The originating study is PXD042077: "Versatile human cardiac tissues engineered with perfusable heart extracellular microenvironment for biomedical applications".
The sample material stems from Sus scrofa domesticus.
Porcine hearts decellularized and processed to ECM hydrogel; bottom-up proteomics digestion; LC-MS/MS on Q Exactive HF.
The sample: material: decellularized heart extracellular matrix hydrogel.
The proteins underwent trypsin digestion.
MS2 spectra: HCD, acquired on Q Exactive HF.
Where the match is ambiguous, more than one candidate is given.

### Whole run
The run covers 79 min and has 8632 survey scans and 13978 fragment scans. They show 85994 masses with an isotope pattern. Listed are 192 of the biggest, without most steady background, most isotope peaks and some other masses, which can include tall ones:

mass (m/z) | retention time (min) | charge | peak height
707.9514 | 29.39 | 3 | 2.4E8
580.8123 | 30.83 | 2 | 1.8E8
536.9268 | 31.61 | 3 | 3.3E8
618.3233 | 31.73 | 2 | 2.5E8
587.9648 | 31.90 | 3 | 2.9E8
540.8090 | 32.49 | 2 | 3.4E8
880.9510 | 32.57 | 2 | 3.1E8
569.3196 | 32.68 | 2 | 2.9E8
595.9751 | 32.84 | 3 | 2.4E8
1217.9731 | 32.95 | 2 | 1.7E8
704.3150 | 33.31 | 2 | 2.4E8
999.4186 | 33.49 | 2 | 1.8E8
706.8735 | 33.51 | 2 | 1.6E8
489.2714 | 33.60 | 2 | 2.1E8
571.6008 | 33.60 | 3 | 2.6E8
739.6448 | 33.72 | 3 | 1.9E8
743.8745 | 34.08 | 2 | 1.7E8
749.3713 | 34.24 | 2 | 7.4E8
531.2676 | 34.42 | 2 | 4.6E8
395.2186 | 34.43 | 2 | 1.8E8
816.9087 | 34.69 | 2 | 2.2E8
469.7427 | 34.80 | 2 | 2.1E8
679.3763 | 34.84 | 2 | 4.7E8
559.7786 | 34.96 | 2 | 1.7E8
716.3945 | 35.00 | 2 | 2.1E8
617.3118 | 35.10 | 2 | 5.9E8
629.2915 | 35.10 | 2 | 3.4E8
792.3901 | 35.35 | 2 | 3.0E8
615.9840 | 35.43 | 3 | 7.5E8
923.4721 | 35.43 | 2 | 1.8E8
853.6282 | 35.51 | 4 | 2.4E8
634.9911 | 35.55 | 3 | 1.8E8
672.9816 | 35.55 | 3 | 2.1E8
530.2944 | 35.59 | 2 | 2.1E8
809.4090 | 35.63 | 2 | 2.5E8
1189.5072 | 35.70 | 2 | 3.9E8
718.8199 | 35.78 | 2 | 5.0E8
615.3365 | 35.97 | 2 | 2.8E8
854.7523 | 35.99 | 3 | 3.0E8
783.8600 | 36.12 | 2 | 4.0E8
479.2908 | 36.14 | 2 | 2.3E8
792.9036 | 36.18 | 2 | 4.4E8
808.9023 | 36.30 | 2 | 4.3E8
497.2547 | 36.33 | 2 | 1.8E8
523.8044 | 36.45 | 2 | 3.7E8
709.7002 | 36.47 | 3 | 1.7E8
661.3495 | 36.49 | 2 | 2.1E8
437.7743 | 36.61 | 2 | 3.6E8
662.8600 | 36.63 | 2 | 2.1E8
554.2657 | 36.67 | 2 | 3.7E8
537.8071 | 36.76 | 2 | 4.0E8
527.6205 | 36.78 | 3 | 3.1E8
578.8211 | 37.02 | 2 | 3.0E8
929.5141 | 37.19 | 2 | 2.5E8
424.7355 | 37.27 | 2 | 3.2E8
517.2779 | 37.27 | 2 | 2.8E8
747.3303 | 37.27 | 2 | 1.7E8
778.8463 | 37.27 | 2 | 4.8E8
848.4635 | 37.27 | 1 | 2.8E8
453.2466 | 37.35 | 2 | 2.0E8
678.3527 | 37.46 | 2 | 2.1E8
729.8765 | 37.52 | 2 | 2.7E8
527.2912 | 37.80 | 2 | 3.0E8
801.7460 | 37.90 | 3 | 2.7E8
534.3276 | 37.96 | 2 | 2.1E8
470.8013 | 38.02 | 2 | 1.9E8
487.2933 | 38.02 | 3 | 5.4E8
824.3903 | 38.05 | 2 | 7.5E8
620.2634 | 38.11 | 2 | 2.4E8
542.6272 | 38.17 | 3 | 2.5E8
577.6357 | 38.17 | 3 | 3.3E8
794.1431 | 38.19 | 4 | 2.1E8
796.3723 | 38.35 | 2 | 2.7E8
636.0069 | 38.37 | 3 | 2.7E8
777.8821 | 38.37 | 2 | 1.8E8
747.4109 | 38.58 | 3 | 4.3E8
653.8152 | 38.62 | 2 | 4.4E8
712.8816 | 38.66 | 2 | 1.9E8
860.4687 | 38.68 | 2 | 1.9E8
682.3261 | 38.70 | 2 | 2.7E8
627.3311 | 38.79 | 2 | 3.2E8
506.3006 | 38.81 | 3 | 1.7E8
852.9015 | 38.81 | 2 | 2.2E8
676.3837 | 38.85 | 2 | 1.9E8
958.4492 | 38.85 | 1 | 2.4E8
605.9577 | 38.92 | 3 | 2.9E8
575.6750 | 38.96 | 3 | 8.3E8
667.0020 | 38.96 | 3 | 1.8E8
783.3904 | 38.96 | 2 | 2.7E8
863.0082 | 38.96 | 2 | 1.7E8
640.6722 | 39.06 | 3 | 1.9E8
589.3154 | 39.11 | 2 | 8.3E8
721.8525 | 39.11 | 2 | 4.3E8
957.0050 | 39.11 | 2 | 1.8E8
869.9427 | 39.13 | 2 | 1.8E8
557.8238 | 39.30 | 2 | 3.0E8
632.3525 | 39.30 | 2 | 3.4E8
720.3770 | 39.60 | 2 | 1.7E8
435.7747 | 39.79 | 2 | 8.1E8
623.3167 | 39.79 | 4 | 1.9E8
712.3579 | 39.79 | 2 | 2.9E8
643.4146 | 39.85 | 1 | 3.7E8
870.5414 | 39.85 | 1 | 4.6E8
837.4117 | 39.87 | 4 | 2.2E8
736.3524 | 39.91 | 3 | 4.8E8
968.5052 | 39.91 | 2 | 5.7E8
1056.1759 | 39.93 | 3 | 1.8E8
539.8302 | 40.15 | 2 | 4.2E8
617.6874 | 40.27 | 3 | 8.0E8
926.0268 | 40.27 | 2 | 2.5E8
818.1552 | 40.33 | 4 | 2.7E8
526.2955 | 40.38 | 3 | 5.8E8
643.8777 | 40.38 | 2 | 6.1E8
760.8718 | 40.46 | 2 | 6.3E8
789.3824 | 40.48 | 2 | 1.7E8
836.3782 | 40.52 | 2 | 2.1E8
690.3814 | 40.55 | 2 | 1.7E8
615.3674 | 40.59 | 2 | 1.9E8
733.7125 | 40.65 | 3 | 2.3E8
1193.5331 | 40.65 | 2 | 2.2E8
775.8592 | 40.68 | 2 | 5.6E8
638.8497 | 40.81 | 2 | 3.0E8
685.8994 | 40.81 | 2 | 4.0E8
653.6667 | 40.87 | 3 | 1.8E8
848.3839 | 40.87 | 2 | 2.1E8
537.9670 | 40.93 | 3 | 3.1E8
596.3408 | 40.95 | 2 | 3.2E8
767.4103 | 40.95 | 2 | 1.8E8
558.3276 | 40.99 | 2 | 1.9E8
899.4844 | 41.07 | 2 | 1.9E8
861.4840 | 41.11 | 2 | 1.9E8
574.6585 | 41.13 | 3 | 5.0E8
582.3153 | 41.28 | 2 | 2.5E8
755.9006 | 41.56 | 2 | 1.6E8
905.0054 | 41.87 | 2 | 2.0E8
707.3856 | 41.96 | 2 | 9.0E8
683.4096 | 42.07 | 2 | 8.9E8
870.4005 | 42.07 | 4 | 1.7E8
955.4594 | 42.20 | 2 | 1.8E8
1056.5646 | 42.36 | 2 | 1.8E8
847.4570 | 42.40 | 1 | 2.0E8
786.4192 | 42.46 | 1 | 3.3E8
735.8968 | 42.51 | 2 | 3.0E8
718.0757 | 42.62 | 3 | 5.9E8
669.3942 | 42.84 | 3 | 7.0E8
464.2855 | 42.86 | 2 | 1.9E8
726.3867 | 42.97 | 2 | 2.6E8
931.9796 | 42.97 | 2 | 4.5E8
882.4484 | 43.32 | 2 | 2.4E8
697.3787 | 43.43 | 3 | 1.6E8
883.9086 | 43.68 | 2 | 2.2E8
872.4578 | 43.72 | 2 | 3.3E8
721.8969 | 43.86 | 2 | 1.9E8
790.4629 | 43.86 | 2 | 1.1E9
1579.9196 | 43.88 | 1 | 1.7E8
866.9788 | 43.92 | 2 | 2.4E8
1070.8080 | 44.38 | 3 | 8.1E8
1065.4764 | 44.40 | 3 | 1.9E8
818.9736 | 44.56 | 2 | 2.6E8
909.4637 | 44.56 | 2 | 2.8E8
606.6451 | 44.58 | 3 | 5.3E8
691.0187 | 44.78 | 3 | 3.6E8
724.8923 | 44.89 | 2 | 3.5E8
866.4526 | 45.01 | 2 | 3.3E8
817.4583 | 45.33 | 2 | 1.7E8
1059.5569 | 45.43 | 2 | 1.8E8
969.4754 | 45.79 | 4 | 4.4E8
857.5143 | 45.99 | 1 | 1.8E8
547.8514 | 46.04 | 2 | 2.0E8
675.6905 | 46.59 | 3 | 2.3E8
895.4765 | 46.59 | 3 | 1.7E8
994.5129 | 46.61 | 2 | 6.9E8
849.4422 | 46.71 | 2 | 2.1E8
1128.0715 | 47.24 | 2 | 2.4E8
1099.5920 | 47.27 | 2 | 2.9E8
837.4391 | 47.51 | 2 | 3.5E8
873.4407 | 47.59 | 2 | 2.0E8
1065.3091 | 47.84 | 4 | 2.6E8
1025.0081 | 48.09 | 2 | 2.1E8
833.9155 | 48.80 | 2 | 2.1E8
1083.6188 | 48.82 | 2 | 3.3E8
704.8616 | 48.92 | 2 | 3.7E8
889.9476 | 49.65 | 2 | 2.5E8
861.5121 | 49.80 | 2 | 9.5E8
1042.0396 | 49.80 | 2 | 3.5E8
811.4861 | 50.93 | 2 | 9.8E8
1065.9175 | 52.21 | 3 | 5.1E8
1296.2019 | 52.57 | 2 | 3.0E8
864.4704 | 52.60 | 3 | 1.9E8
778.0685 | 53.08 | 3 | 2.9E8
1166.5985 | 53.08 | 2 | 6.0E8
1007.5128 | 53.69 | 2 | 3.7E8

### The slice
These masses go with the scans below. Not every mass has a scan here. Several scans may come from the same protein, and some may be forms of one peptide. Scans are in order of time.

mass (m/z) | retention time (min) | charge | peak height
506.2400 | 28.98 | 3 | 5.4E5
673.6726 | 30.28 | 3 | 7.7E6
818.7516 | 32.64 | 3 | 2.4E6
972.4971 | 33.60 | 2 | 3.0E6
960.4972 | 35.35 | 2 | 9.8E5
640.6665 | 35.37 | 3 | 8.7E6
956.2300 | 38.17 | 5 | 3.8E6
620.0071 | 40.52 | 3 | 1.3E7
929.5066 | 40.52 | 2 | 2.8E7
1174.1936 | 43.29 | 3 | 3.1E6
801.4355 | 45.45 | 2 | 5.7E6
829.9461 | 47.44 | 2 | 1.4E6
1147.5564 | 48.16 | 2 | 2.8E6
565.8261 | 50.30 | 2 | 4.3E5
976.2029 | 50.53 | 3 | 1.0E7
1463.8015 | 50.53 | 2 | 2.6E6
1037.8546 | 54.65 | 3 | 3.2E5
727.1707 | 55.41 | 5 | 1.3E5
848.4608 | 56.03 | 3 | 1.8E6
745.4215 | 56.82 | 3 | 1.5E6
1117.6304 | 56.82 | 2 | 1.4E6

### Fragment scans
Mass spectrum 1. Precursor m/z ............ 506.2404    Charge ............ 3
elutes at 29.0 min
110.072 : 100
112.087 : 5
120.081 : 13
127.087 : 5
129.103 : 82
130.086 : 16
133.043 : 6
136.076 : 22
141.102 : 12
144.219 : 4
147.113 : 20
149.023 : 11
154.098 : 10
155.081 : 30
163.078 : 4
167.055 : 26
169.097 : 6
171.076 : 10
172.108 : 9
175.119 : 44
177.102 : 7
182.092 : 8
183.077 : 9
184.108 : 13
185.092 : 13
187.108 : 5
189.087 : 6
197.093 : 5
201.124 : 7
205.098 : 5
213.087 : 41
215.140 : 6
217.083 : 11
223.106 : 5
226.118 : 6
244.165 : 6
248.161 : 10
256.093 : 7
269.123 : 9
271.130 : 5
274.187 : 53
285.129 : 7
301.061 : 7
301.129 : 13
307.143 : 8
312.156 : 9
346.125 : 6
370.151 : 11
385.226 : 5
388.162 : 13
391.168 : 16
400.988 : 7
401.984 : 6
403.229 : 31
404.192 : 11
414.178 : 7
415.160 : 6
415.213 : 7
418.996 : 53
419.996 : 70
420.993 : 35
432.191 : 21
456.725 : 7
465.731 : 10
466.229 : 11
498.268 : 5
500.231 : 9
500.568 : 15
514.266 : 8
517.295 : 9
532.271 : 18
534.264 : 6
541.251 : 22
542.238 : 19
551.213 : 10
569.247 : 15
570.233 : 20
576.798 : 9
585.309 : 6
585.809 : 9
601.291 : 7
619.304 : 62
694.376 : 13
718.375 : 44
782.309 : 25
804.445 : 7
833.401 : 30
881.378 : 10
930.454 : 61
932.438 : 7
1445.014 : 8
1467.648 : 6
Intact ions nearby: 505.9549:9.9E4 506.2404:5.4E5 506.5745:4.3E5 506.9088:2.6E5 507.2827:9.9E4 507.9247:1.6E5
Fragment assignments: {"Imm-H": 110.072, "Imm-R-17": 112.087, "Imm-Y": 136.076, "int(VS-18)": 169.097, "a2": 172.108, "y1": 175.119, "b2-18": 182.092, "b2-17": 183.077, "int(PD-28)": 185.092, "int(VS)": 187.108, "int(SE-28)": 189.087, "int(PD)": 213.087, "int(SE)": 217.083, "b3-18": 269.123, "y2": 274.187, "b5-18(2+)": 285.129, "int(YH)": 301.129, "int(PDV)": 312.156, "int(SEE)": 346.125, "int(SYH-18)": 370.151, "int(SYH)": 388.162, "b7-18(2+)": 391.168, "y3": 403.229, "b4-18": 432.191, "y8-18(2+)": 456.725, "y8(2+)": 465.731, "y8(2+) isotope": 466.229, "prec-18(3+)": 500.231, "prec-17(3+)": 500.568, "y4-18": 514.266, "y4": 532.271, "y9(2+)": 534.264, "b5-18": 569.247, "b5-17": 570.233, "y5-18": 601.291, "y5": 619.304, "y6": 718.375, "b7-17": 782.309, "y7": 833.401, "b8-17": 881.378, "y8": 930.454}
Candidate peptides: {"QASYHPDVSEEVR": "99%"}

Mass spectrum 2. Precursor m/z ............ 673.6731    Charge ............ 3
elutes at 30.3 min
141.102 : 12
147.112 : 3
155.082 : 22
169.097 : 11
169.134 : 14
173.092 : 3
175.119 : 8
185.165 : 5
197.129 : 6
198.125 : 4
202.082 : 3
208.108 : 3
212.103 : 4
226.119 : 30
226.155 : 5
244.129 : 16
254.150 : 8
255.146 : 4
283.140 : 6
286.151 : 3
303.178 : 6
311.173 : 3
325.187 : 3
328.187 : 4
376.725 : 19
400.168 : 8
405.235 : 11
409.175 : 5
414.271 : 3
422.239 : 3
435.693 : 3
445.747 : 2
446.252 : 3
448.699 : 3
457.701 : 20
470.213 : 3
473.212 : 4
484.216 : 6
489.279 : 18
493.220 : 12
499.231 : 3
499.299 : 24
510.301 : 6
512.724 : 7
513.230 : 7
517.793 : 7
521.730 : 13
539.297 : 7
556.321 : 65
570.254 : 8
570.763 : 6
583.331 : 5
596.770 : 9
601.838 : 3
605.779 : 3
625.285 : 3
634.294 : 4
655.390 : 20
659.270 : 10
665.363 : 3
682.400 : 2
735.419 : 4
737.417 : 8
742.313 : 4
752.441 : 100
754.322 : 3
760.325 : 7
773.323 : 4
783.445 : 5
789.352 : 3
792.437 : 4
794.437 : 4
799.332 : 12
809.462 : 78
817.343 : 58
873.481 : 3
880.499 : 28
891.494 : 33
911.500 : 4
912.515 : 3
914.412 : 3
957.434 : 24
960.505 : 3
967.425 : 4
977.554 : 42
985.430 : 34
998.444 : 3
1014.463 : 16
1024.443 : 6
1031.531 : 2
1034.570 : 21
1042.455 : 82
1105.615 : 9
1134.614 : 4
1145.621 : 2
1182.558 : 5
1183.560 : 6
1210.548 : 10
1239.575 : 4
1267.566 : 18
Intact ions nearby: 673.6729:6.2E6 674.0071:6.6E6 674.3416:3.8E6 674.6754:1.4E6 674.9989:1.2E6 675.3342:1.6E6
Fragment assignments: {"int(PA-28)": 141.102, "int(GP)": 155.082, "int(PA)": 169.097, "int(PV-28)": 169.134, "y1": 175.119, "int(PV)": 197.129, "b2": 202.082, "int(GPA)": 226.119, "int(GPV)": 254.150, "int(GPAG)": 283.140, "y3-17": 286.151, "y3": 303.178, "int(GPVG)": 311.173, "int(AGPV)": 325.187, "y8(2+)": 376.725, "b8-18(2+)": 400.168, "y9(2+)": 405.235, "b8(2+)": 409.175, "int(PAGPV)": 422.239, "b9-18(2+)": 448.699, "b9(2+)": 457.701, "b4": 473.212, "b10-18(2+)": 484.216, "y11(2+)": 489.279, "b10(2+)": 493.220, "y5": 499.299, "b11-18(2+)": 512.724, "b11-18(2+) isotope": 513.230, "y12(2+)": 517.793, "b11(2+)": 521.730, "y6-17": 539.297, "y6": 556.321, "b12(2+)": 570.254, "b13-18(2+)": 596.770, "y14(2+)": 601.838, "b13(2+)": 605.779, "b14-18(2+)": 625.285, "b14(2+)": 634.294, "y7": 655.390, "b6": 659.270, "y8-17": 735.419, "b7-18": 742.313, "y8": 752.441, "b7": 760.325, "a8": 789.352, "y9-17": 792.437, "b8-18": 799.332, "y9": 809.462, "b8": 817.343, "y10": 880.499, "a10": 957.434, "b10-18": 967.425, "y11": 977.554, "b10": 985.430, "a11": 1014.463, "b11-18": 1024.443, "y12": 1034.570, "b11": 1042.455, "y13": 1105.615, "a13": 1182.558, "a13 isotope": 1183.560, "b13": 1210.548, "a14": 1239.575, "b14": 1267.566}
Candidate peptides: {"(+57.02)-SGDRGETGPAGPAGPVGPVGAR": "60%"}

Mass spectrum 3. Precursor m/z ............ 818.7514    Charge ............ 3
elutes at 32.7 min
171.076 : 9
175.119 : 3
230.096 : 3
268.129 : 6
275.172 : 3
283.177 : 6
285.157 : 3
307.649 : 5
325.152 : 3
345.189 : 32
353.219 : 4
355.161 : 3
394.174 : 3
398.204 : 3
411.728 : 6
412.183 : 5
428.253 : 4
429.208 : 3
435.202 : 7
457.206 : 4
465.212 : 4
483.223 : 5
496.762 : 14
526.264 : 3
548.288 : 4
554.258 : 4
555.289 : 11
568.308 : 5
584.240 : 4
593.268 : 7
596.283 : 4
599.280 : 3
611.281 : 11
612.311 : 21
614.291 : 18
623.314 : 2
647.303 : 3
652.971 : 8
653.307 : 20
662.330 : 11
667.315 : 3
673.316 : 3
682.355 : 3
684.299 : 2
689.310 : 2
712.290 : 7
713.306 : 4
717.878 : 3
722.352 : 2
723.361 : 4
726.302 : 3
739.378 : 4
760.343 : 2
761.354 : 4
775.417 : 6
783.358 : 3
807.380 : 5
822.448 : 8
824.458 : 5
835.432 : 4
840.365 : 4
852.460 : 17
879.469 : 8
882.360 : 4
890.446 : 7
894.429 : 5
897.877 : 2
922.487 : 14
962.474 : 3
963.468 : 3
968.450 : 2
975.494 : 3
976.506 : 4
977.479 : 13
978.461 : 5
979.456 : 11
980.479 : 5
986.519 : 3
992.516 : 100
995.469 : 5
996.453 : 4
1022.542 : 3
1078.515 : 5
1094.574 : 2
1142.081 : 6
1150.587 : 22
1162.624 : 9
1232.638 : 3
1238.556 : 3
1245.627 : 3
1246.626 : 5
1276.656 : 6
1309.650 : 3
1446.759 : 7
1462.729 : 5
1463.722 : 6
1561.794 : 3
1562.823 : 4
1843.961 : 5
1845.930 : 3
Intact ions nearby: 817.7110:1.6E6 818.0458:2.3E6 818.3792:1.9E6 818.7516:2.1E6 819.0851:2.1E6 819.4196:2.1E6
Fragment assignments: {"int(P(+15.99)G)": 171.076, "y1": 175.119, "b3": 268.129, "int(PGK)": 283.177, "int(GLN)": 285.157, "b4": 325.152, "y3": 345.189, "int(PP(+15.99)GS)": 355.161, "b5-18": 394.174, "int(PGKD)": 398.204, "y8(2+)": 411.728, "b5": 412.183, "int(P(+15.99)GSAGA)": 457.206, "b6-18": 465.212, "b6": 483.223, "y10(2+)": 496.762, "y5": 555.289, "int(PGKDGL)": 568.308, "b8-18": 593.268, "b8": 611.281, "y6": 612.311, "b17-17(2+)": 723.361, "y8": 822.448, "y9": 879.469, "y19(2+)": 922.487, "y10-17": 975.494, "y21(2+)": 986.519, "y10": 992.516, "y25-17(2+)": 1142.081, "y25(2+)": 1150.587, "y12": 1162.624, "y13": 1276.656, "y15": 1446.759, "b17": 1462.729, "b17 isotope": 1463.722, "y16": 1561.794, "y19": 1843.961}
Candidate peptides: {"GPP(+15.99)GSAGAPGKDGLNGLP(+15.99)GPIGPP(+15.99)GP(+15.99)R": "55%", "GPP(+15.99)GSAGAPGKDGLNGLP(+15.99)GPIGP(+15.99)P(+15.99)GPR": "10%"}
Positional isomers that this scan does not fully resolve.

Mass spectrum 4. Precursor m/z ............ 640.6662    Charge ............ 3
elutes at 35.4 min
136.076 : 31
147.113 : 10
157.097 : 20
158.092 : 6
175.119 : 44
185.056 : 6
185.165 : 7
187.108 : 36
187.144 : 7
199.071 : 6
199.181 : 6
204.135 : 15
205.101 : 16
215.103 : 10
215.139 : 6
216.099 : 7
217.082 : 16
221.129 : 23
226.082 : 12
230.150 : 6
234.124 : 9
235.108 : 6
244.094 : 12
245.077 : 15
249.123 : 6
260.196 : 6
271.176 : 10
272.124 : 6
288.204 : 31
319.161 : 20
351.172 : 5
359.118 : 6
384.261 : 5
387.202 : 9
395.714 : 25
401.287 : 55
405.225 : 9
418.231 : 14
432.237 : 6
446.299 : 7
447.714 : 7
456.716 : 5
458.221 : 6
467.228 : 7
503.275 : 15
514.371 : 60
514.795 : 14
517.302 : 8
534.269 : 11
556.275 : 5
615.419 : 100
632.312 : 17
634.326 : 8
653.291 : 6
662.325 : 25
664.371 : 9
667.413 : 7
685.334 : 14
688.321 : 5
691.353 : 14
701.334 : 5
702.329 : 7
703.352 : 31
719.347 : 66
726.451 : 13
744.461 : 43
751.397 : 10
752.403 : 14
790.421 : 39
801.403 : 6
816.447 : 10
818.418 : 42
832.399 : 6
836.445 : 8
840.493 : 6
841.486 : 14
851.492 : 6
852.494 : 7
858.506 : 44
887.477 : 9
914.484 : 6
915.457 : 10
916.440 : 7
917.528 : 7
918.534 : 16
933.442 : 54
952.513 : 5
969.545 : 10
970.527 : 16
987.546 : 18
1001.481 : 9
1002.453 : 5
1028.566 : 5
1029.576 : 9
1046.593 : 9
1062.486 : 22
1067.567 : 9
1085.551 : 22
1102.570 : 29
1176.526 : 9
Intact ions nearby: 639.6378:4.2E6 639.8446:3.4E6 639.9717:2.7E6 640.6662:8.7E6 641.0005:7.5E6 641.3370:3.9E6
Fragment assignments: {"int(GV)": 157.097, "y1-17": 158.092, "y1": 175.119, "int(TL-28)": 187.144, "int(TL)": 215.139, "int(EN-28)": 216.099, "int(DE-28)": 217.082, "a2": 221.129, "int(EN-18)": 226.082, "int(EN)": 244.094, "int(DE)": 245.077, "b2": 249.123, "y2-17": 271.176, "int(GVD)": 272.124, "y2": 288.204, "b6-18(2+)": 351.172, "int(DEN)": 359.118, "y3-17": 384.261, "y3": 401.287, "b3": 405.225, "b8-18(2+)": 458.221, "b8(2+)": 467.228, "y4": 514.371, "b4": 534.269, "y5": 615.419, "b11(2+)": 653.291, "b5": 662.325, "a6": 691.353, "b6-18": 701.334, "b6": 719.347, "y6-18": 726.451, "y6": 744.461, "a7": 790.421, "b7": 818.418, "y14(2+)": 836.445, "y7-18": 840.493, "y7-17": 841.486, "y7": 858.506, "b8": 933.442, "y8-18": 969.545, "y8-17": 970.527, "y8": 987.546, "b9": 1062.486, "y9-17": 1085.551, "y9": 1102.570, "b10": 1176.526}
Candidate peptides: {"TFREQGVDENETLLLR": "99%"}
Apparently also in the isolation window: DVTKEDQGEYSFVVDGK, 3+, precursor 639.30. Ions: y1 147.113, y2 204.135, b2 215.103, y3 319.161, y4 418.231, y5 517.302, y6 664.371, y7 751.397

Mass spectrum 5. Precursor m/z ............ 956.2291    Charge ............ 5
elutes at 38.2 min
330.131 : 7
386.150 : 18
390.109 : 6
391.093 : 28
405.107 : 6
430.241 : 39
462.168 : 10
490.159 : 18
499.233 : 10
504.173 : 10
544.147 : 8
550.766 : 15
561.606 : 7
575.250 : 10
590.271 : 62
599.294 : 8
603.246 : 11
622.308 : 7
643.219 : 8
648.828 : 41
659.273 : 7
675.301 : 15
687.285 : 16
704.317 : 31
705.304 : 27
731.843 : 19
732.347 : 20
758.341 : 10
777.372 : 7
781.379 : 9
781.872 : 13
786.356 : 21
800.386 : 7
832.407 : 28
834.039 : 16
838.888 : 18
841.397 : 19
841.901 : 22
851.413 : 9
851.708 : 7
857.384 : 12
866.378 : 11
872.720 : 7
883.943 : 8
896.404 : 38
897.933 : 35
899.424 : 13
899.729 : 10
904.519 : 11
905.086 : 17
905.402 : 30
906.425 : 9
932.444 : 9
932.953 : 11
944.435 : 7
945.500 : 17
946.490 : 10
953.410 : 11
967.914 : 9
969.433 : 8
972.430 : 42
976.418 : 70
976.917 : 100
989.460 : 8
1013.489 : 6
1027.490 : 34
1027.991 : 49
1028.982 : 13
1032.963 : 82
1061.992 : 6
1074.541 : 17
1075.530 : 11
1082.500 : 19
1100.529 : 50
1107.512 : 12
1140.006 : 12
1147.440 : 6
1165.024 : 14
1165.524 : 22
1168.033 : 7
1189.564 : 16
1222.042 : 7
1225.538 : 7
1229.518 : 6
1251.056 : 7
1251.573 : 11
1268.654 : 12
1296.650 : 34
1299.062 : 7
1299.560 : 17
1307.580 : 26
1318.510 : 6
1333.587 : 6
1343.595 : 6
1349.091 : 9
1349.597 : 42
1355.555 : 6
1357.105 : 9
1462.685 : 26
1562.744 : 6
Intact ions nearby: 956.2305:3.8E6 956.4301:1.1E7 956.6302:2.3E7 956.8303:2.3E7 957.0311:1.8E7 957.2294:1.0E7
Fragment assignments: {"int(DDV)": 330.131, "int(PC(+57.02)Q)": 386.150, "int(C(+57.02)DN)": 390.109, "int(C(+57.02)DD)": 391.093, "int(C(+57.02)DE)": 405.107, "y4": 430.241, "int(C(+57.02)DDV)": 490.159, "int(PC(+57.02)QI)": 499.233, "int(LC(+57.02)DD)": 504.173, "b8(2+)": 550.766, "y5": 590.271, "b9(2+)": 599.294, "b10(2+)": 648.828, "y11(2+)": 675.301, "b5": 687.285, "y6": 704.317, "y12(2+)": 731.843, "y12(2+) isotope": 732.347, "b12(2+)": 777.372, "y13(2+)": 781.379, "b6": 786.356, "y7": 832.407, "b20(3+)": 834.039, "y14(2+)": 838.888, "b13(2+)": 841.397, "b13(2+) isotope": 841.901, "y15(2+)": 896.404, "b14(2+)": 897.933, "b22(3+)": 905.086, "a7": 944.435, "y8": 945.500, "y16-17(2+)": 967.914, "b15-17(2+)": 969.433, "b7": 972.430, "y16(2+)": 976.418, "y16(2+) isotope": 976.917, "b16(2+)": 1027.490, "b16(2+) isotope": 1027.991, "y17(2+)": 1032.963, "y9": 1074.541, "y18(2+)": 1082.500, "b8": 1100.529, "b17(2+)": 1107.512, "b18(2+)": 1165.024, "b18(2+) isotope": 1165.524, "y20(2+)": 1168.033, "y10": 1189.564, "b19(2+)": 1222.042, "a10": 1268.654, "b10": 1296.650, "b21-17(2+)": 1299.062, "b21-17(2+) isotope": 1299.560, "b21(2+)": 1307.580, "y11": 1349.597, "b22(2+)": 1357.105, "y12": 1462.685}
Candidate peptides: {"YHDRDVWKPVPC(+57.02)QIC(+57.02)VC(+57.02)DNGNVLC(+57.02)DDVIC(+57.02)DEIKNC(+57.02)PSAR": "99%"}

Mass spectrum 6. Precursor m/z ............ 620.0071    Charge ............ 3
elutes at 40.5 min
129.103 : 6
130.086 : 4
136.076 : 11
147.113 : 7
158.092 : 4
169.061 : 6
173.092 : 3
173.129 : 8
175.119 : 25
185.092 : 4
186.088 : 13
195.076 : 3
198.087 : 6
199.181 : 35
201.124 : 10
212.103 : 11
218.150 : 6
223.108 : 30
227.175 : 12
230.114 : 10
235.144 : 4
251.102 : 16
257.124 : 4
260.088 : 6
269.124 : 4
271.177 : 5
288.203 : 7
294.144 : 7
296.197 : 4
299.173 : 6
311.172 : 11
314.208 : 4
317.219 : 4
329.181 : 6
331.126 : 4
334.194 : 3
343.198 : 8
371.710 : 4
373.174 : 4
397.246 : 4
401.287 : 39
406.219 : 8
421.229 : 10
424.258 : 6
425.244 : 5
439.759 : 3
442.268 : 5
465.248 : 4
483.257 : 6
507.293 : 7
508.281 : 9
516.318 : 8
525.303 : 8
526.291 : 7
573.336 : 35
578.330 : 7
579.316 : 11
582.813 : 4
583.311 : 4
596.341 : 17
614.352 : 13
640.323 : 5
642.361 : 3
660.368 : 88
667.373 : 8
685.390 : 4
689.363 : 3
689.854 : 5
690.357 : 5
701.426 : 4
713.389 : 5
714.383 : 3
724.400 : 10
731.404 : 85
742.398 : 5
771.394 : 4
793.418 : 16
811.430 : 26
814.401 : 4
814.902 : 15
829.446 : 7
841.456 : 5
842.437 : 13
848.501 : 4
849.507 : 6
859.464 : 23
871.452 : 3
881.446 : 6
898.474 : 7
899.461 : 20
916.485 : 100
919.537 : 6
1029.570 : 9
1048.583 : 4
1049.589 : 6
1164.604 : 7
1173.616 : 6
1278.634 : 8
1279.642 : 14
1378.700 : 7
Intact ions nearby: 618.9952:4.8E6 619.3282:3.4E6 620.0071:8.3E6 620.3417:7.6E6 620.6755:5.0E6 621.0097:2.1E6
Fragment assignments: {"y1-17": 158.092, "int(TA)": 173.092, "int(TV-28)": 173.129, "y1": 175.119, "int(GQ)": 186.088, "int(TV)": 201.124, "b2-18": 212.103, "b2": 230.114, "int(GQA)": 257.124, "int(SGD)": 260.088, "y2-17": 271.177, "y2": 288.203, "int(IGQ)": 299.173, "b3-18": 311.172, "b3": 329.181, "int(ASGD)": 331.126, "int(SGDL)": 373.174, "y3": 401.287, "y8-18(2+)": 421.229, "b4-18": 424.258, "b4-17": 425.244, "b4": 442.268, "y4": 516.318, "b5-18": 525.303, "b5-17": 526.291, "y5": 573.336, "b6-18": 596.341, "b6": 614.352, "y6-18": 642.361, "y6": 660.368, "b7-18": 667.373, "b7": 685.390, "y7-18": 713.389, "y7-17": 714.383, "b8-18": 724.400, "y7": 731.404, "b9-18": 811.430, "b9": 829.446, "y8-18": 841.456, "y8-17": 842.437, "y8": 859.464, "y9-18": 898.474, "y9-17": 899.461, "y9": 916.485, "y10": 1029.570, "y12": 1173.616}
Candidate peptides: {"QTVLTAAGSIGQASGDLLR": "99%"}
Apparently also in the isolation window: LLSYVDDEAFIRDVAK, 3+, precursor 618.66. Ions: y1 147.113, y2 218.150, b2 227.175, b3 314.208, y3 317.219, y7 848.501, y8 919.537, y9 1048.583, y11 1278.634

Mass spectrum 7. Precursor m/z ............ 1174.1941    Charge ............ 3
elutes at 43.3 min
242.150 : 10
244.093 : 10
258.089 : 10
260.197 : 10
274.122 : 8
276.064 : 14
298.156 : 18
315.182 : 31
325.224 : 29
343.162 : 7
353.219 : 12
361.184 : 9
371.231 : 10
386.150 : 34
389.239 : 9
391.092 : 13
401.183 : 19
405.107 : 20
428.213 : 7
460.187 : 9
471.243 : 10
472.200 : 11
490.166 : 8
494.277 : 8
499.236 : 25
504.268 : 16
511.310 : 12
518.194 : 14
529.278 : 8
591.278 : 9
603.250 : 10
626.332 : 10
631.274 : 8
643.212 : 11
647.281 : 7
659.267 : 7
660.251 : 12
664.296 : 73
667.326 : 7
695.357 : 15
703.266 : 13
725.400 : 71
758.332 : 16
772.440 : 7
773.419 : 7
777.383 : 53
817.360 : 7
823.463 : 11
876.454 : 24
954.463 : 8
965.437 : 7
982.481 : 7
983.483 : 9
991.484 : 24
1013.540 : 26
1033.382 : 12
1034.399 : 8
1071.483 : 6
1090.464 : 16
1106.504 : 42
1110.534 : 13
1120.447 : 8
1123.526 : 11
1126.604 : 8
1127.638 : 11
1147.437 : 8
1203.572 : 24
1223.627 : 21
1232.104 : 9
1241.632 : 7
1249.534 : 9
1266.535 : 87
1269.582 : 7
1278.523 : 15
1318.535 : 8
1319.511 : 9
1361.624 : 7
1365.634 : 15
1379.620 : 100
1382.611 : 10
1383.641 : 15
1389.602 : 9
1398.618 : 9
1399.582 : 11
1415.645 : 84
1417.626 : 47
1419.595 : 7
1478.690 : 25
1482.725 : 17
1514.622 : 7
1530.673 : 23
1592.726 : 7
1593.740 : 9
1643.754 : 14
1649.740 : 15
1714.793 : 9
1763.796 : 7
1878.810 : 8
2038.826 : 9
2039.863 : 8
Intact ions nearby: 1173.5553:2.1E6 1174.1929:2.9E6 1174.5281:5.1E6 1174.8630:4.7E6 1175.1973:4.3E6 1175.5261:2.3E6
Fragment assignments: {"int(QI)": 242.150, "int(PC(+57.02))": 258.089, "y2": 260.197, "int(IC(+57.02))": 274.122, "int(C(+57.02)D)": 276.064, "int(WK)": 315.182, "int(KPV)": 325.224, "y3-18": 371.231, "int(PC(+57.02)Q)": 386.150, "y3": 389.239, "int(C(+57.02)DD)": 391.092, "b3": 401.183, "int(C(+57.02)DE)": 405.107, "int(PC(+57.02)QI)": 499.236, "y4": 504.268, "int(IC(+57.02)DE)": 518.194, "b4": 529.278, "b5": 626.332, "int(PC(+57.02)QIC(+57.02))": 659.267, "y5": 664.296, "int(PVPC(+57.02)QI)": 695.357, "b6": 725.400, "int(PC(+57.02)QIC(+57.02)V)": 758.332, "y6": 777.383, "y7": 876.454, "b8": 982.481, "b8 isotope": 983.483, "y8": 991.484, "b18(2+)": 1071.483, "y9": 1106.504, "b9": 1110.534, "b10": 1223.627, "y10": 1266.535, "b11-18": 1365.634, "y11": 1379.620, "y23-18(2+)": 1389.602, "y12": 1478.690, "b12": 1482.725, "y13": 1592.726, "y13 isotope": 1593.740, "y14": 1649.740, "y15": 1763.796, "y16": 1878.810}
Candidate peptides: {"DVWKPVPC(+57.02)QIC(+57.02)VC(+57.02)DNGNVLC(+57.02)DDVIC(+57.02)DEIK": "99%"}

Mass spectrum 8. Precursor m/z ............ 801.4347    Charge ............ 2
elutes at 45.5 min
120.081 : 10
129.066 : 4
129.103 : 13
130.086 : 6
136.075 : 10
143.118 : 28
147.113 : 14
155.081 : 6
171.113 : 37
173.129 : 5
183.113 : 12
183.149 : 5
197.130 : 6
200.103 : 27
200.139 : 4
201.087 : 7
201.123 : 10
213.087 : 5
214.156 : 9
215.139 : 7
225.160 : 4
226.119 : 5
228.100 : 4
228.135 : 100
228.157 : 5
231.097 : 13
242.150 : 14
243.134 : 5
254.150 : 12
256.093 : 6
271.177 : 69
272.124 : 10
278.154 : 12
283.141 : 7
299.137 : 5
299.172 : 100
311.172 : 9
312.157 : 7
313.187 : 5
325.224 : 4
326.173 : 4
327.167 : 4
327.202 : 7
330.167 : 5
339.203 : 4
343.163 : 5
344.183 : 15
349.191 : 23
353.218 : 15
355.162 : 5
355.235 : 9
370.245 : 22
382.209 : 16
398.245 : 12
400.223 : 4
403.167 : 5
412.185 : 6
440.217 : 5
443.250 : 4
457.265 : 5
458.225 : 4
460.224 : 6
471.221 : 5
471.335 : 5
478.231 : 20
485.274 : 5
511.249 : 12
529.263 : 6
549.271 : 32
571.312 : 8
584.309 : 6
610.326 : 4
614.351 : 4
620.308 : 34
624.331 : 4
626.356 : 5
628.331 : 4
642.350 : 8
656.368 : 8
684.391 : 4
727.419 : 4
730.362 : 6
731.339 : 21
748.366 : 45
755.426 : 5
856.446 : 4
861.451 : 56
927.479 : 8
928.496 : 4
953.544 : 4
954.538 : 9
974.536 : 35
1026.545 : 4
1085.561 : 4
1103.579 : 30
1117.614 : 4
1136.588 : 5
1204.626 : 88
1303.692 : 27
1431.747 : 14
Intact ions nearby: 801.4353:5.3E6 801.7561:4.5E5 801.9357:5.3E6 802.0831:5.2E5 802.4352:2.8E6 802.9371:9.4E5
Fragment assignments: {"int(AG)": 129.066, "y1-18": 129.103, "y1-17": 130.086, "a2": 143.118, "y1": 147.113, "b2": 171.113, "int(VT-28)": 173.129, "int(VT-18)": 183.113, "int(QA)": 200.103, "a3": 200.139, "int(AE)": 201.087, "int(VT)": 201.123, "int(TE-18)": 213.087, "int(IQ-28)": 214.156, "int(EL-28)": 215.139, "b3": 228.135, "int(TE)": 231.097, "int(IQ)": 242.150, "int(EL)": 243.134, "a4": 271.177, "int(AAE)": 272.124, "y2": 278.154, "b4": 299.172, "int(VTE-18)": 312.157, "int(IQA)": 313.187, "int(TEL-18)": 326.173, "int(VTE)": 330.167, "int(AAEA)": 343.163, "int(TEL)": 344.183, "y3": 349.191, "int(LIQ)": 355.235, "int(AEAM)": 403.167, "int(VTEL)": 443.250, "int(TELI)": 457.265, "y4-18": 460.224, "y4": 478.231, "y5": 549.271, "b7-18": 610.326, "y6": 620.308, "b7": 628.331, "y7-18": 730.362, "y7-17": 731.339, "y7": 748.366, "y8": 861.451, "y9": 974.536, "y10-18": 1085.561, "y10": 1103.579, "y11": 1204.626, "y12": 1303.692, "y14": 1431.747}
Candidate peptides: {"VAGAVTELIQAAEAMK": "99%"}

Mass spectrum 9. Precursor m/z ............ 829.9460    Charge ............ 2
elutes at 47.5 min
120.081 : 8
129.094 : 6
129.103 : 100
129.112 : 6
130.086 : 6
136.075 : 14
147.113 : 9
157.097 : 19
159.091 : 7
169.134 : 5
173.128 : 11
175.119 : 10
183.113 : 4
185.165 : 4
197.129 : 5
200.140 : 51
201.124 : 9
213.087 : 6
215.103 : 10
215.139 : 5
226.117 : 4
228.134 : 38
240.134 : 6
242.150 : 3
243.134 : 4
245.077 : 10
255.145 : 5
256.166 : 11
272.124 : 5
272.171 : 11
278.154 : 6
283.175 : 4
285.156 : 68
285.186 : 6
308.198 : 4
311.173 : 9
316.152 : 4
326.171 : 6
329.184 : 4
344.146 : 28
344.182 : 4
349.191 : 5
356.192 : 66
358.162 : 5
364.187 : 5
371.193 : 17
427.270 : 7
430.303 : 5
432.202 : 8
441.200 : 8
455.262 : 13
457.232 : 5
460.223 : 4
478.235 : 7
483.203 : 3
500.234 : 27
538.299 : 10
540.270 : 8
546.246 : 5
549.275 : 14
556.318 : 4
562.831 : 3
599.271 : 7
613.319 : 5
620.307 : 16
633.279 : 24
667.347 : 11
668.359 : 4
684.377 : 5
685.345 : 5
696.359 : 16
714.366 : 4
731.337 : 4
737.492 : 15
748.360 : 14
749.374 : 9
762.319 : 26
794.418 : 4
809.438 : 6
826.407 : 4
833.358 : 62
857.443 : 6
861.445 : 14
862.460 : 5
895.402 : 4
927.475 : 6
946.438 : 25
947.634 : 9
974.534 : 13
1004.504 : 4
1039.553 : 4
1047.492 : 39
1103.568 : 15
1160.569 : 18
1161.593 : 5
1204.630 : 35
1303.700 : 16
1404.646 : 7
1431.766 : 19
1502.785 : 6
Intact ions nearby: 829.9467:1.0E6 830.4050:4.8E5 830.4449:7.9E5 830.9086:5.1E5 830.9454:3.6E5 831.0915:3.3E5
Relative to scan 8, this peptide measures about 57.02 Da heavier. The peaks in common include scan 8's y6, y7, y8, y9, y10, y11, y12 and y14. Shifted by that mass: scan 8's b2 to 228.134, b3 to 285.156, b4 to 356.192, b7 to 685.345.
Fragment assignments: {"a1": 129.103, "y1-17": 130.086, "y1": 147.113, "b1": 157.097, "int(VT-28)": 173.128, "int(VT-18)": 183.113, "a2": 200.140, "int(VT)": 201.124, "int(EL-28)": 215.139, "b2": 228.134, "int(IQ)": 242.150, "int(EL)": 243.134, "int(AAE)": 272.124, "y2": 278.154, "b3": 285.156, "int(TEL-18)": 326.171, "int(GAVT)": 329.184, "int(TEL)": 344.182, "y3": 349.191, "b4": 356.192, "a5": 427.270, "b5": 455.262, "y4-18": 460.223, "y4": 478.235, "b6-18": 538.299, "y5": 549.275, "b6": 556.318, "y6": 620.307, "b7-18": 667.347, "b7": 685.345, "y7-17": 731.337, "y7": 748.360, "y8": 861.445, "y9": 974.534, "y10": 1103.568, "y11": 1204.630, "y12": 1303.700, "y14": 1431.766, "y15": 1502.785}
Candidate peptides: {"(+57.02)-VAGAVTELIQAAEAMK": "90%"}

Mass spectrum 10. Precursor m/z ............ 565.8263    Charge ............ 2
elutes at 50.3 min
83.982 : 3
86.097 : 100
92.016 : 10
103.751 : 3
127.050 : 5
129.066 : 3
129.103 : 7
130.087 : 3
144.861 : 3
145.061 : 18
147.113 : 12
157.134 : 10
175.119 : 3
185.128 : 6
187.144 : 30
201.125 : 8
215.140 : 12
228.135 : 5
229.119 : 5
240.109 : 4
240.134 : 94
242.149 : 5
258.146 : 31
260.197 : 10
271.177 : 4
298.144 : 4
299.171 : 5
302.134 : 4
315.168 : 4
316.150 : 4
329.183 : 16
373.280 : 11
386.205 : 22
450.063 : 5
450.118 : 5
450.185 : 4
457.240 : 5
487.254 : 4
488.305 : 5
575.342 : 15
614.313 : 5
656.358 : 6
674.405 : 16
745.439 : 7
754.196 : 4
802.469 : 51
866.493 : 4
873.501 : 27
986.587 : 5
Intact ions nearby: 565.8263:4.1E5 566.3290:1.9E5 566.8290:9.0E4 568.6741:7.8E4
Fragment assignments: {"Imm-L/I": 86.097, "int(AG)": 129.066, "y1-18": 129.103, "y1-17": 130.087, "b1": 145.061, "y1": 147.113, "int(LA-28)": 157.134, "int(LA)": 185.128, "int(DL-28)": 201.125, "int(GAV)": 228.135, "int(DL)": 229.119, "b2-18": 240.134, "int(LAG)": 242.149, "b2": 258.146, "y2": 260.197, "int(AGAV)": 299.171, "int(VSD)": 302.134, "int(GAVS)": 315.168, "int(SDL)": 316.150, "b3": 329.183, "y3": 373.280, "b4": 386.205, "b5": 457.240, "y4": 488.305, "y5": 575.342, "y6": 674.405, "y7": 745.439, "y8": 802.469, "y9": 873.501, "y10": 986.587}
Candidate peptides: {"(+43.01)-TLAGAVSDLLK": "90%"}

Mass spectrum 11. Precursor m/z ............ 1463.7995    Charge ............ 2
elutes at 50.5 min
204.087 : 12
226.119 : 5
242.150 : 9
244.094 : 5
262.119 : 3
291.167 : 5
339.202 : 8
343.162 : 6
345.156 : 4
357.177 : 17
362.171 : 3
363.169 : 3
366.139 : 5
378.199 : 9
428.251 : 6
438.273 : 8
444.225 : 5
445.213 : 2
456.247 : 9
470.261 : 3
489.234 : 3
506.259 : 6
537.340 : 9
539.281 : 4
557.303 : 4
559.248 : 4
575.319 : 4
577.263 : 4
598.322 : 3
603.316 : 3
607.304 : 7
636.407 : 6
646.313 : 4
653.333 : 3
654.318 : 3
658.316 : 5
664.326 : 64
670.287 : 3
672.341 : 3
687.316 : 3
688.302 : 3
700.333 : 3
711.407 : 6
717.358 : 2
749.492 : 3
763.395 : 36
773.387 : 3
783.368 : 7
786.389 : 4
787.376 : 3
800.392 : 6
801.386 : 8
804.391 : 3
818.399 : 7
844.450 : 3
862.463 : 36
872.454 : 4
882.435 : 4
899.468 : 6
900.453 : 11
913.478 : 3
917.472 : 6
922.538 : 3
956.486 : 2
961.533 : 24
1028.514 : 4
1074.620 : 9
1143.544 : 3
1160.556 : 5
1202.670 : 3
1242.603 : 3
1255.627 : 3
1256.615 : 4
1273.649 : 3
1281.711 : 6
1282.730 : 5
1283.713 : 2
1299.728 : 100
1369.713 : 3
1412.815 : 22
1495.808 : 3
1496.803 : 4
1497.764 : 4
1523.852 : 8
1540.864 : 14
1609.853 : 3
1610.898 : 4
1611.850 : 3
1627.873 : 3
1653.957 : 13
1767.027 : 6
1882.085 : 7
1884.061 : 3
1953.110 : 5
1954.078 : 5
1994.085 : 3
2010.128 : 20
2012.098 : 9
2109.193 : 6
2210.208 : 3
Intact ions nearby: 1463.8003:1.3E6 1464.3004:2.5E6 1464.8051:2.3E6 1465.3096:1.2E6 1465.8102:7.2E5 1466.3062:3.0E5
Fragment assignments: {"int(PQ)": 226.119, "b2": 242.150, "int(QD)": 244.094, "int(FN)": 262.119, "y3": 291.167, "int(QLP)": 339.202, "int(QDV)": 343.162, "int(FNT-18)": 345.156, "b3": 357.177, "int(DVF)": 362.171, "int(FNT)": 363.169, "y4": 378.199, "a4": 428.251, "int(PQIV)": 438.273, "b4": 456.247, "int(DIIQ)": 470.261, "y5-17": 489.234, "y5": 506.259, "int(PQIVV)": 537.340, "a5": 575.319, "b5": 603.316, "y6": 607.304, "int(PQIVVV)": 636.407, "y7-18": 646.313, "y7": 664.326, "b6-17": 700.333, "b6": 717.358, "y8": 763.395, "b7-18": 800.392, "b7-17": 801.386, "b7": 818.399, "y9-18": 844.450, "y9": 862.463, "b8-18": 899.468, "b8-17": 900.453, "b8": 917.472, "b9-18": 956.486, "y10": 961.533, "b10-17": 1028.514, "y11": 1074.620, "b11-17": 1143.544, "b11": 1160.556, "y12": 1202.670, "b12-18": 1255.627, "b12-17": 1256.615, "b12": 1273.649, "y13-18": 1281.711, "y13": 1299.728, "b13-17": 1369.713, "y14": 1412.815, "b14-17": 1497.764, "y15-17": 1523.852, "y15": 1540.864, "b15-18": 1609.853, "b15": 1627.873, "y16": 1653.957, "y17": 1767.027, "y18": 1882.085, "y19": 1953.110, "y20": 2010.128, "y21": 2109.193}
Candidate peptides: {"LQDVFNTVGADIIQLPQIVVVGTQSSGK": "99%"}

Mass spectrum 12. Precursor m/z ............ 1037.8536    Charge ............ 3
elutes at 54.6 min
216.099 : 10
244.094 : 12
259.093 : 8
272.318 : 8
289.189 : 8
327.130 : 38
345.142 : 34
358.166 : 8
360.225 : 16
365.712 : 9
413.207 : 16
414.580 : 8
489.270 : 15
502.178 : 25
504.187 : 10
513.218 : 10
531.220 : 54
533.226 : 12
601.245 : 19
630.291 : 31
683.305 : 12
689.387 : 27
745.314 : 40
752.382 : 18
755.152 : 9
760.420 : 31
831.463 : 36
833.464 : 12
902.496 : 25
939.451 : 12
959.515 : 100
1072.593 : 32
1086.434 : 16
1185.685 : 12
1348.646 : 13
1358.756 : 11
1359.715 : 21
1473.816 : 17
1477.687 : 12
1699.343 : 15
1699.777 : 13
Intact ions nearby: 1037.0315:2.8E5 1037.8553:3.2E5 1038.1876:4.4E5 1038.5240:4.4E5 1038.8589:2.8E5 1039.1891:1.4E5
Fragment assignments: {"b2": 216.099, "y3": 289.189, "b3-18": 327.130, "b3": 345.142, "y4": 360.225, "int(DPTV)": 413.207, "y5": 489.270, "b4-18": 513.218, "b4": 531.220, "b5": 630.291, "y7": 689.387, "b6": 745.314, "y8": 760.420, "y9": 831.463, "y10": 902.496, "y11": 959.515, "y12": 1072.593, "b9": 1086.434, "y13": 1185.685}
Candidate peptides: {"(+57.02)-GTEWVDPEDPTVIAETELLGAAASIEAAAK": "75%"}

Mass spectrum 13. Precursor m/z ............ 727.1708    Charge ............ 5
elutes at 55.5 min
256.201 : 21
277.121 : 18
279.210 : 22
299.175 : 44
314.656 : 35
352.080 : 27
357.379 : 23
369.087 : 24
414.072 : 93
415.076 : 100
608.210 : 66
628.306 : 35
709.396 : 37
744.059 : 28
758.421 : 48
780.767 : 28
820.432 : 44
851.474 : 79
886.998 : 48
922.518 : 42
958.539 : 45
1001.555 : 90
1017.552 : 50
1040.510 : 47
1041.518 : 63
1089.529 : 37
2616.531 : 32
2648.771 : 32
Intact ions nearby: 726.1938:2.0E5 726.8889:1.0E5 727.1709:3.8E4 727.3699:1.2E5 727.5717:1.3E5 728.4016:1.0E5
Fragment assignments: {"y13(2+)": 758.421, "y15(2+)": 851.474, "y16(2+)": 886.998, "y17(2+)": 922.518, "y19(2+)": 1001.555, "y8": 1017.552}
Candidate peptides: {"AC(+57.02)QAATDDSELLQQVSAAASVVSQALHDLLQHVR": "60%"}

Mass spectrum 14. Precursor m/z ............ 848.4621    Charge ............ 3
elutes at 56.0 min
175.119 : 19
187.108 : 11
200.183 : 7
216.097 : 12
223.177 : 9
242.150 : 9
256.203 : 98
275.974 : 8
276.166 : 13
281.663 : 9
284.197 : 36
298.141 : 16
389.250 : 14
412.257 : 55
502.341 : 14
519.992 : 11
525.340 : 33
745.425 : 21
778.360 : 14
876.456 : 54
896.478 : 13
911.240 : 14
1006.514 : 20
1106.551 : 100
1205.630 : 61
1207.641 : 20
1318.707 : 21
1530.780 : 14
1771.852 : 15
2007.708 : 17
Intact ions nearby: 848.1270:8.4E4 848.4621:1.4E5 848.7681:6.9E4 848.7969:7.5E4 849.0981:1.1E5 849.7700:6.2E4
Fragment assignments: no ion series assigned
Candidate peptides: no confident match

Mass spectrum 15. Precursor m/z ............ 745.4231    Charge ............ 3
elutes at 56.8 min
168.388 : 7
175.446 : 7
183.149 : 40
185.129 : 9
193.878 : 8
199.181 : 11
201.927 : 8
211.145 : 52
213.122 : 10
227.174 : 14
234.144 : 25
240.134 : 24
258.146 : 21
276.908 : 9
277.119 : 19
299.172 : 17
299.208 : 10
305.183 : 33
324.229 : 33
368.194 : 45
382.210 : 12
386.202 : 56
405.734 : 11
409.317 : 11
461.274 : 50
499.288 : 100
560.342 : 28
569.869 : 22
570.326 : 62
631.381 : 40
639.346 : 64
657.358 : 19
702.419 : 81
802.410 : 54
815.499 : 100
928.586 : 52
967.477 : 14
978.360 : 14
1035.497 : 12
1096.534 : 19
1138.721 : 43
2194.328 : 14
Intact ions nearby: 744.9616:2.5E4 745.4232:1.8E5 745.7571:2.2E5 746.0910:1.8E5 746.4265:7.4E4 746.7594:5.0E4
Fragment assignments: {"int(PL-28)": 183.149, "int(LA)": 185.129, "int(LI-28)": 199.181, "int(PL)": 211.145, "int(LI)": 227.174, "y2": 234.144, "b2-18": 240.134, "b2": 258.146, "int(FE)": 277.119, "int(AAVG)": 299.172, "y3": 305.183, "int(PLI)": 324.229, "b3-18": 368.194, "b3": 386.202, "y5": 461.274, "b4": 499.288, "y6": 560.342, "y12(2+)": 569.869, "b5": 570.326, "y7": 631.381, "b6-18": 639.346, "b6": 657.358, "y8": 702.419, "b7-18": 802.410, "y9": 815.499, "y10": 928.586, "b8": 967.477, "b9": 1096.534, "y12": 1138.721}
Candidate peptides: {"(+57.02)-VTQLASYFEPLILAAVGVASK": "75%"}

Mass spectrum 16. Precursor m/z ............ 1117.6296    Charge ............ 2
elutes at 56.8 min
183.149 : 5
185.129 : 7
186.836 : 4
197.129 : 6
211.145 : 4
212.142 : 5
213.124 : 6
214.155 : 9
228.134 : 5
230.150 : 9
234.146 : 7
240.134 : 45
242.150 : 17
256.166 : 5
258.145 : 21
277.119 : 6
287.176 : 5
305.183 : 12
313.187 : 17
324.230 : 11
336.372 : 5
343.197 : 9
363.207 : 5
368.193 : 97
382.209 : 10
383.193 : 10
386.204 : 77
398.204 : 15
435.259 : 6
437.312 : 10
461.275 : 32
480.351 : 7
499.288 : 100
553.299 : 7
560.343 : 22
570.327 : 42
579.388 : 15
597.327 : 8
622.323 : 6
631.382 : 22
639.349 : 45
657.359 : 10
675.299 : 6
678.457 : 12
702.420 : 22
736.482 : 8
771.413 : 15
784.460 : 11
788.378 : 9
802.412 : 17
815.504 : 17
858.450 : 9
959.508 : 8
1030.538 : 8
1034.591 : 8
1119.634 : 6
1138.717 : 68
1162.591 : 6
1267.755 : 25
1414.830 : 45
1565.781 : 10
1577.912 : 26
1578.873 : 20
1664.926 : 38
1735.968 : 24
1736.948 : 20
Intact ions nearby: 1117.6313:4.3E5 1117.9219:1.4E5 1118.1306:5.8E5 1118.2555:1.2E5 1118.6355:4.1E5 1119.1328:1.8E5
Fragment assignments: {"int(PL-28)": 183.149, "int(LA)": 185.129, "int(PL)": 211.145, "int(QL-28)": 214.155, "int(AVG)": 228.134, "a2": 230.150, "y2": 234.146, "b2-18": 240.134, "int(QL)": 242.150, "int(LAA)": 256.166, "b2": 258.145, "int(FE)": 277.119, "y3-18": 287.176, "y3": 305.183, "int(QLA)": 313.187, "int(PLI)": 324.230, "int(TQL)": 343.197, "b3-18": 368.193, "b3": 386.204, "int(PLIL)": 437.312, "y5": 461.275, "b4": 499.288, "b5-17": 553.299, "y6": 560.343, "b5": 570.327, "int(PLILAA)": 579.388, "y7": 631.382, "b6-18": 639.349, "b6": 657.359, "y8": 702.420, "b7-18": 802.412, "y9": 815.504, "y12": 1138.717, "y13": 1267.755, "y14": 1414.830, "y15": 1577.912, "y16": 1664.926, "y17": 1735.968}
Candidate peptides: {"(+57.02)-VTQLASYFEPLILAAVGVASK": "75%"}

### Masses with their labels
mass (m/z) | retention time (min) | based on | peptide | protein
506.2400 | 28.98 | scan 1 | QASYHPDVSEEVR | TLN2
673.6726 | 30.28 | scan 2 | (+57.02)-SGDRGETGPAGPAGPVGPVGAR (uncertain) | COL1A1, if the peptide is right
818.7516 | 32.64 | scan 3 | GPP(+15.99)GSAGAPGKDGLNGLP(+15.99)GPIGPP(+15.99)GP(+15.99)R (uncertain) | COL1A1, if the peptide is right
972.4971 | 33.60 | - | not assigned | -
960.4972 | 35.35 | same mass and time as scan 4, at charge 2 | TFREQGVDENETLLLR | TLN2
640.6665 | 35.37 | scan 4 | TFREQGVDENETLLLR | TLN2
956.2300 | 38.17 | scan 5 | YHDRDVWKPVPC(+57.02)QIC(+57.02)VC(+57.02)DNGNVLC(+57.02)DDVIC(+57.02)DEIKNC(+57.02)PSAR | COL1A1
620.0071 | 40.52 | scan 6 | QTVLTAAGSIGQASGDLLR | TLN2
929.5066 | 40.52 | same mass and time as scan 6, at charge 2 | QTVLTAAGSIGQASGDLLR | TLN2
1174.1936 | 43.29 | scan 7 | DVWKPVPC(+57.02)QIC(+57.02)VC(+57.02)DNGNVLC(+57.02)DDVIC(+57.02)DEIK | COL1A1
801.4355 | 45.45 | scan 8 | VAGAVTELIQAAEAMK | TLN2
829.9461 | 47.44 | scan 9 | (+57.02)-VAGAVTELIQAAEAMK | TLN2
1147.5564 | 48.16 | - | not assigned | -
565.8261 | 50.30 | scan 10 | (+43.01)-TLAGAVSDLLK | TLN2
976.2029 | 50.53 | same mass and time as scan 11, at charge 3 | LQDVFNTVGADIIQLPQIVVVGTQSSGK | Dynamin-1-like protein (A0A4X1VVA7)
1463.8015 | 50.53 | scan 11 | LQDVFNTVGADIIQLPQIVVVGTQSSGK | Dynamin-1-like protein (A0A4X1VVA7)
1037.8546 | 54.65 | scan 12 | (+57.02)-GTEWVDPEDPTVIAETELLGAAASIEAAAK (uncertain) | TLN2, if the peptide is right
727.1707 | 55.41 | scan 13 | AC(+57.02)QAATDDSELLQQVSAAASVVSQALHDLLQHVR (uncertain) | TLN2, if the peptide is right
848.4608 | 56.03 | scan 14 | not assigned | -
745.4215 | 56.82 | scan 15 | (+57.02)-VTQLASYFEPLILAAVGVASK (uncertain) | TLN2, if the peptide is right
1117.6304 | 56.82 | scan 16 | (+57.02)-VTQLASYFEPLILAAVGVASK (uncertain) | TLN2, if the peptide is right

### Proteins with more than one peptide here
- Scans 1, 4, 6, 8, 9 and 10: 5 peptides of Talin 2 (TLN2, A0A8D1AWZ4). These scans cover residues 181-196, 617-627, 638-656, 2222-2234 and 2277-2292 of its 2542 residues. Scans 12, 13, 15 and 16 may belong here too.
- Scans 5 and 7: 2 peptides of Alpha1 chain of type I collagen (COL1A1, A0A1S7J210). These scans cover residues 50-88 of its 1466 residues. Scans 2 and 3 may belong here too.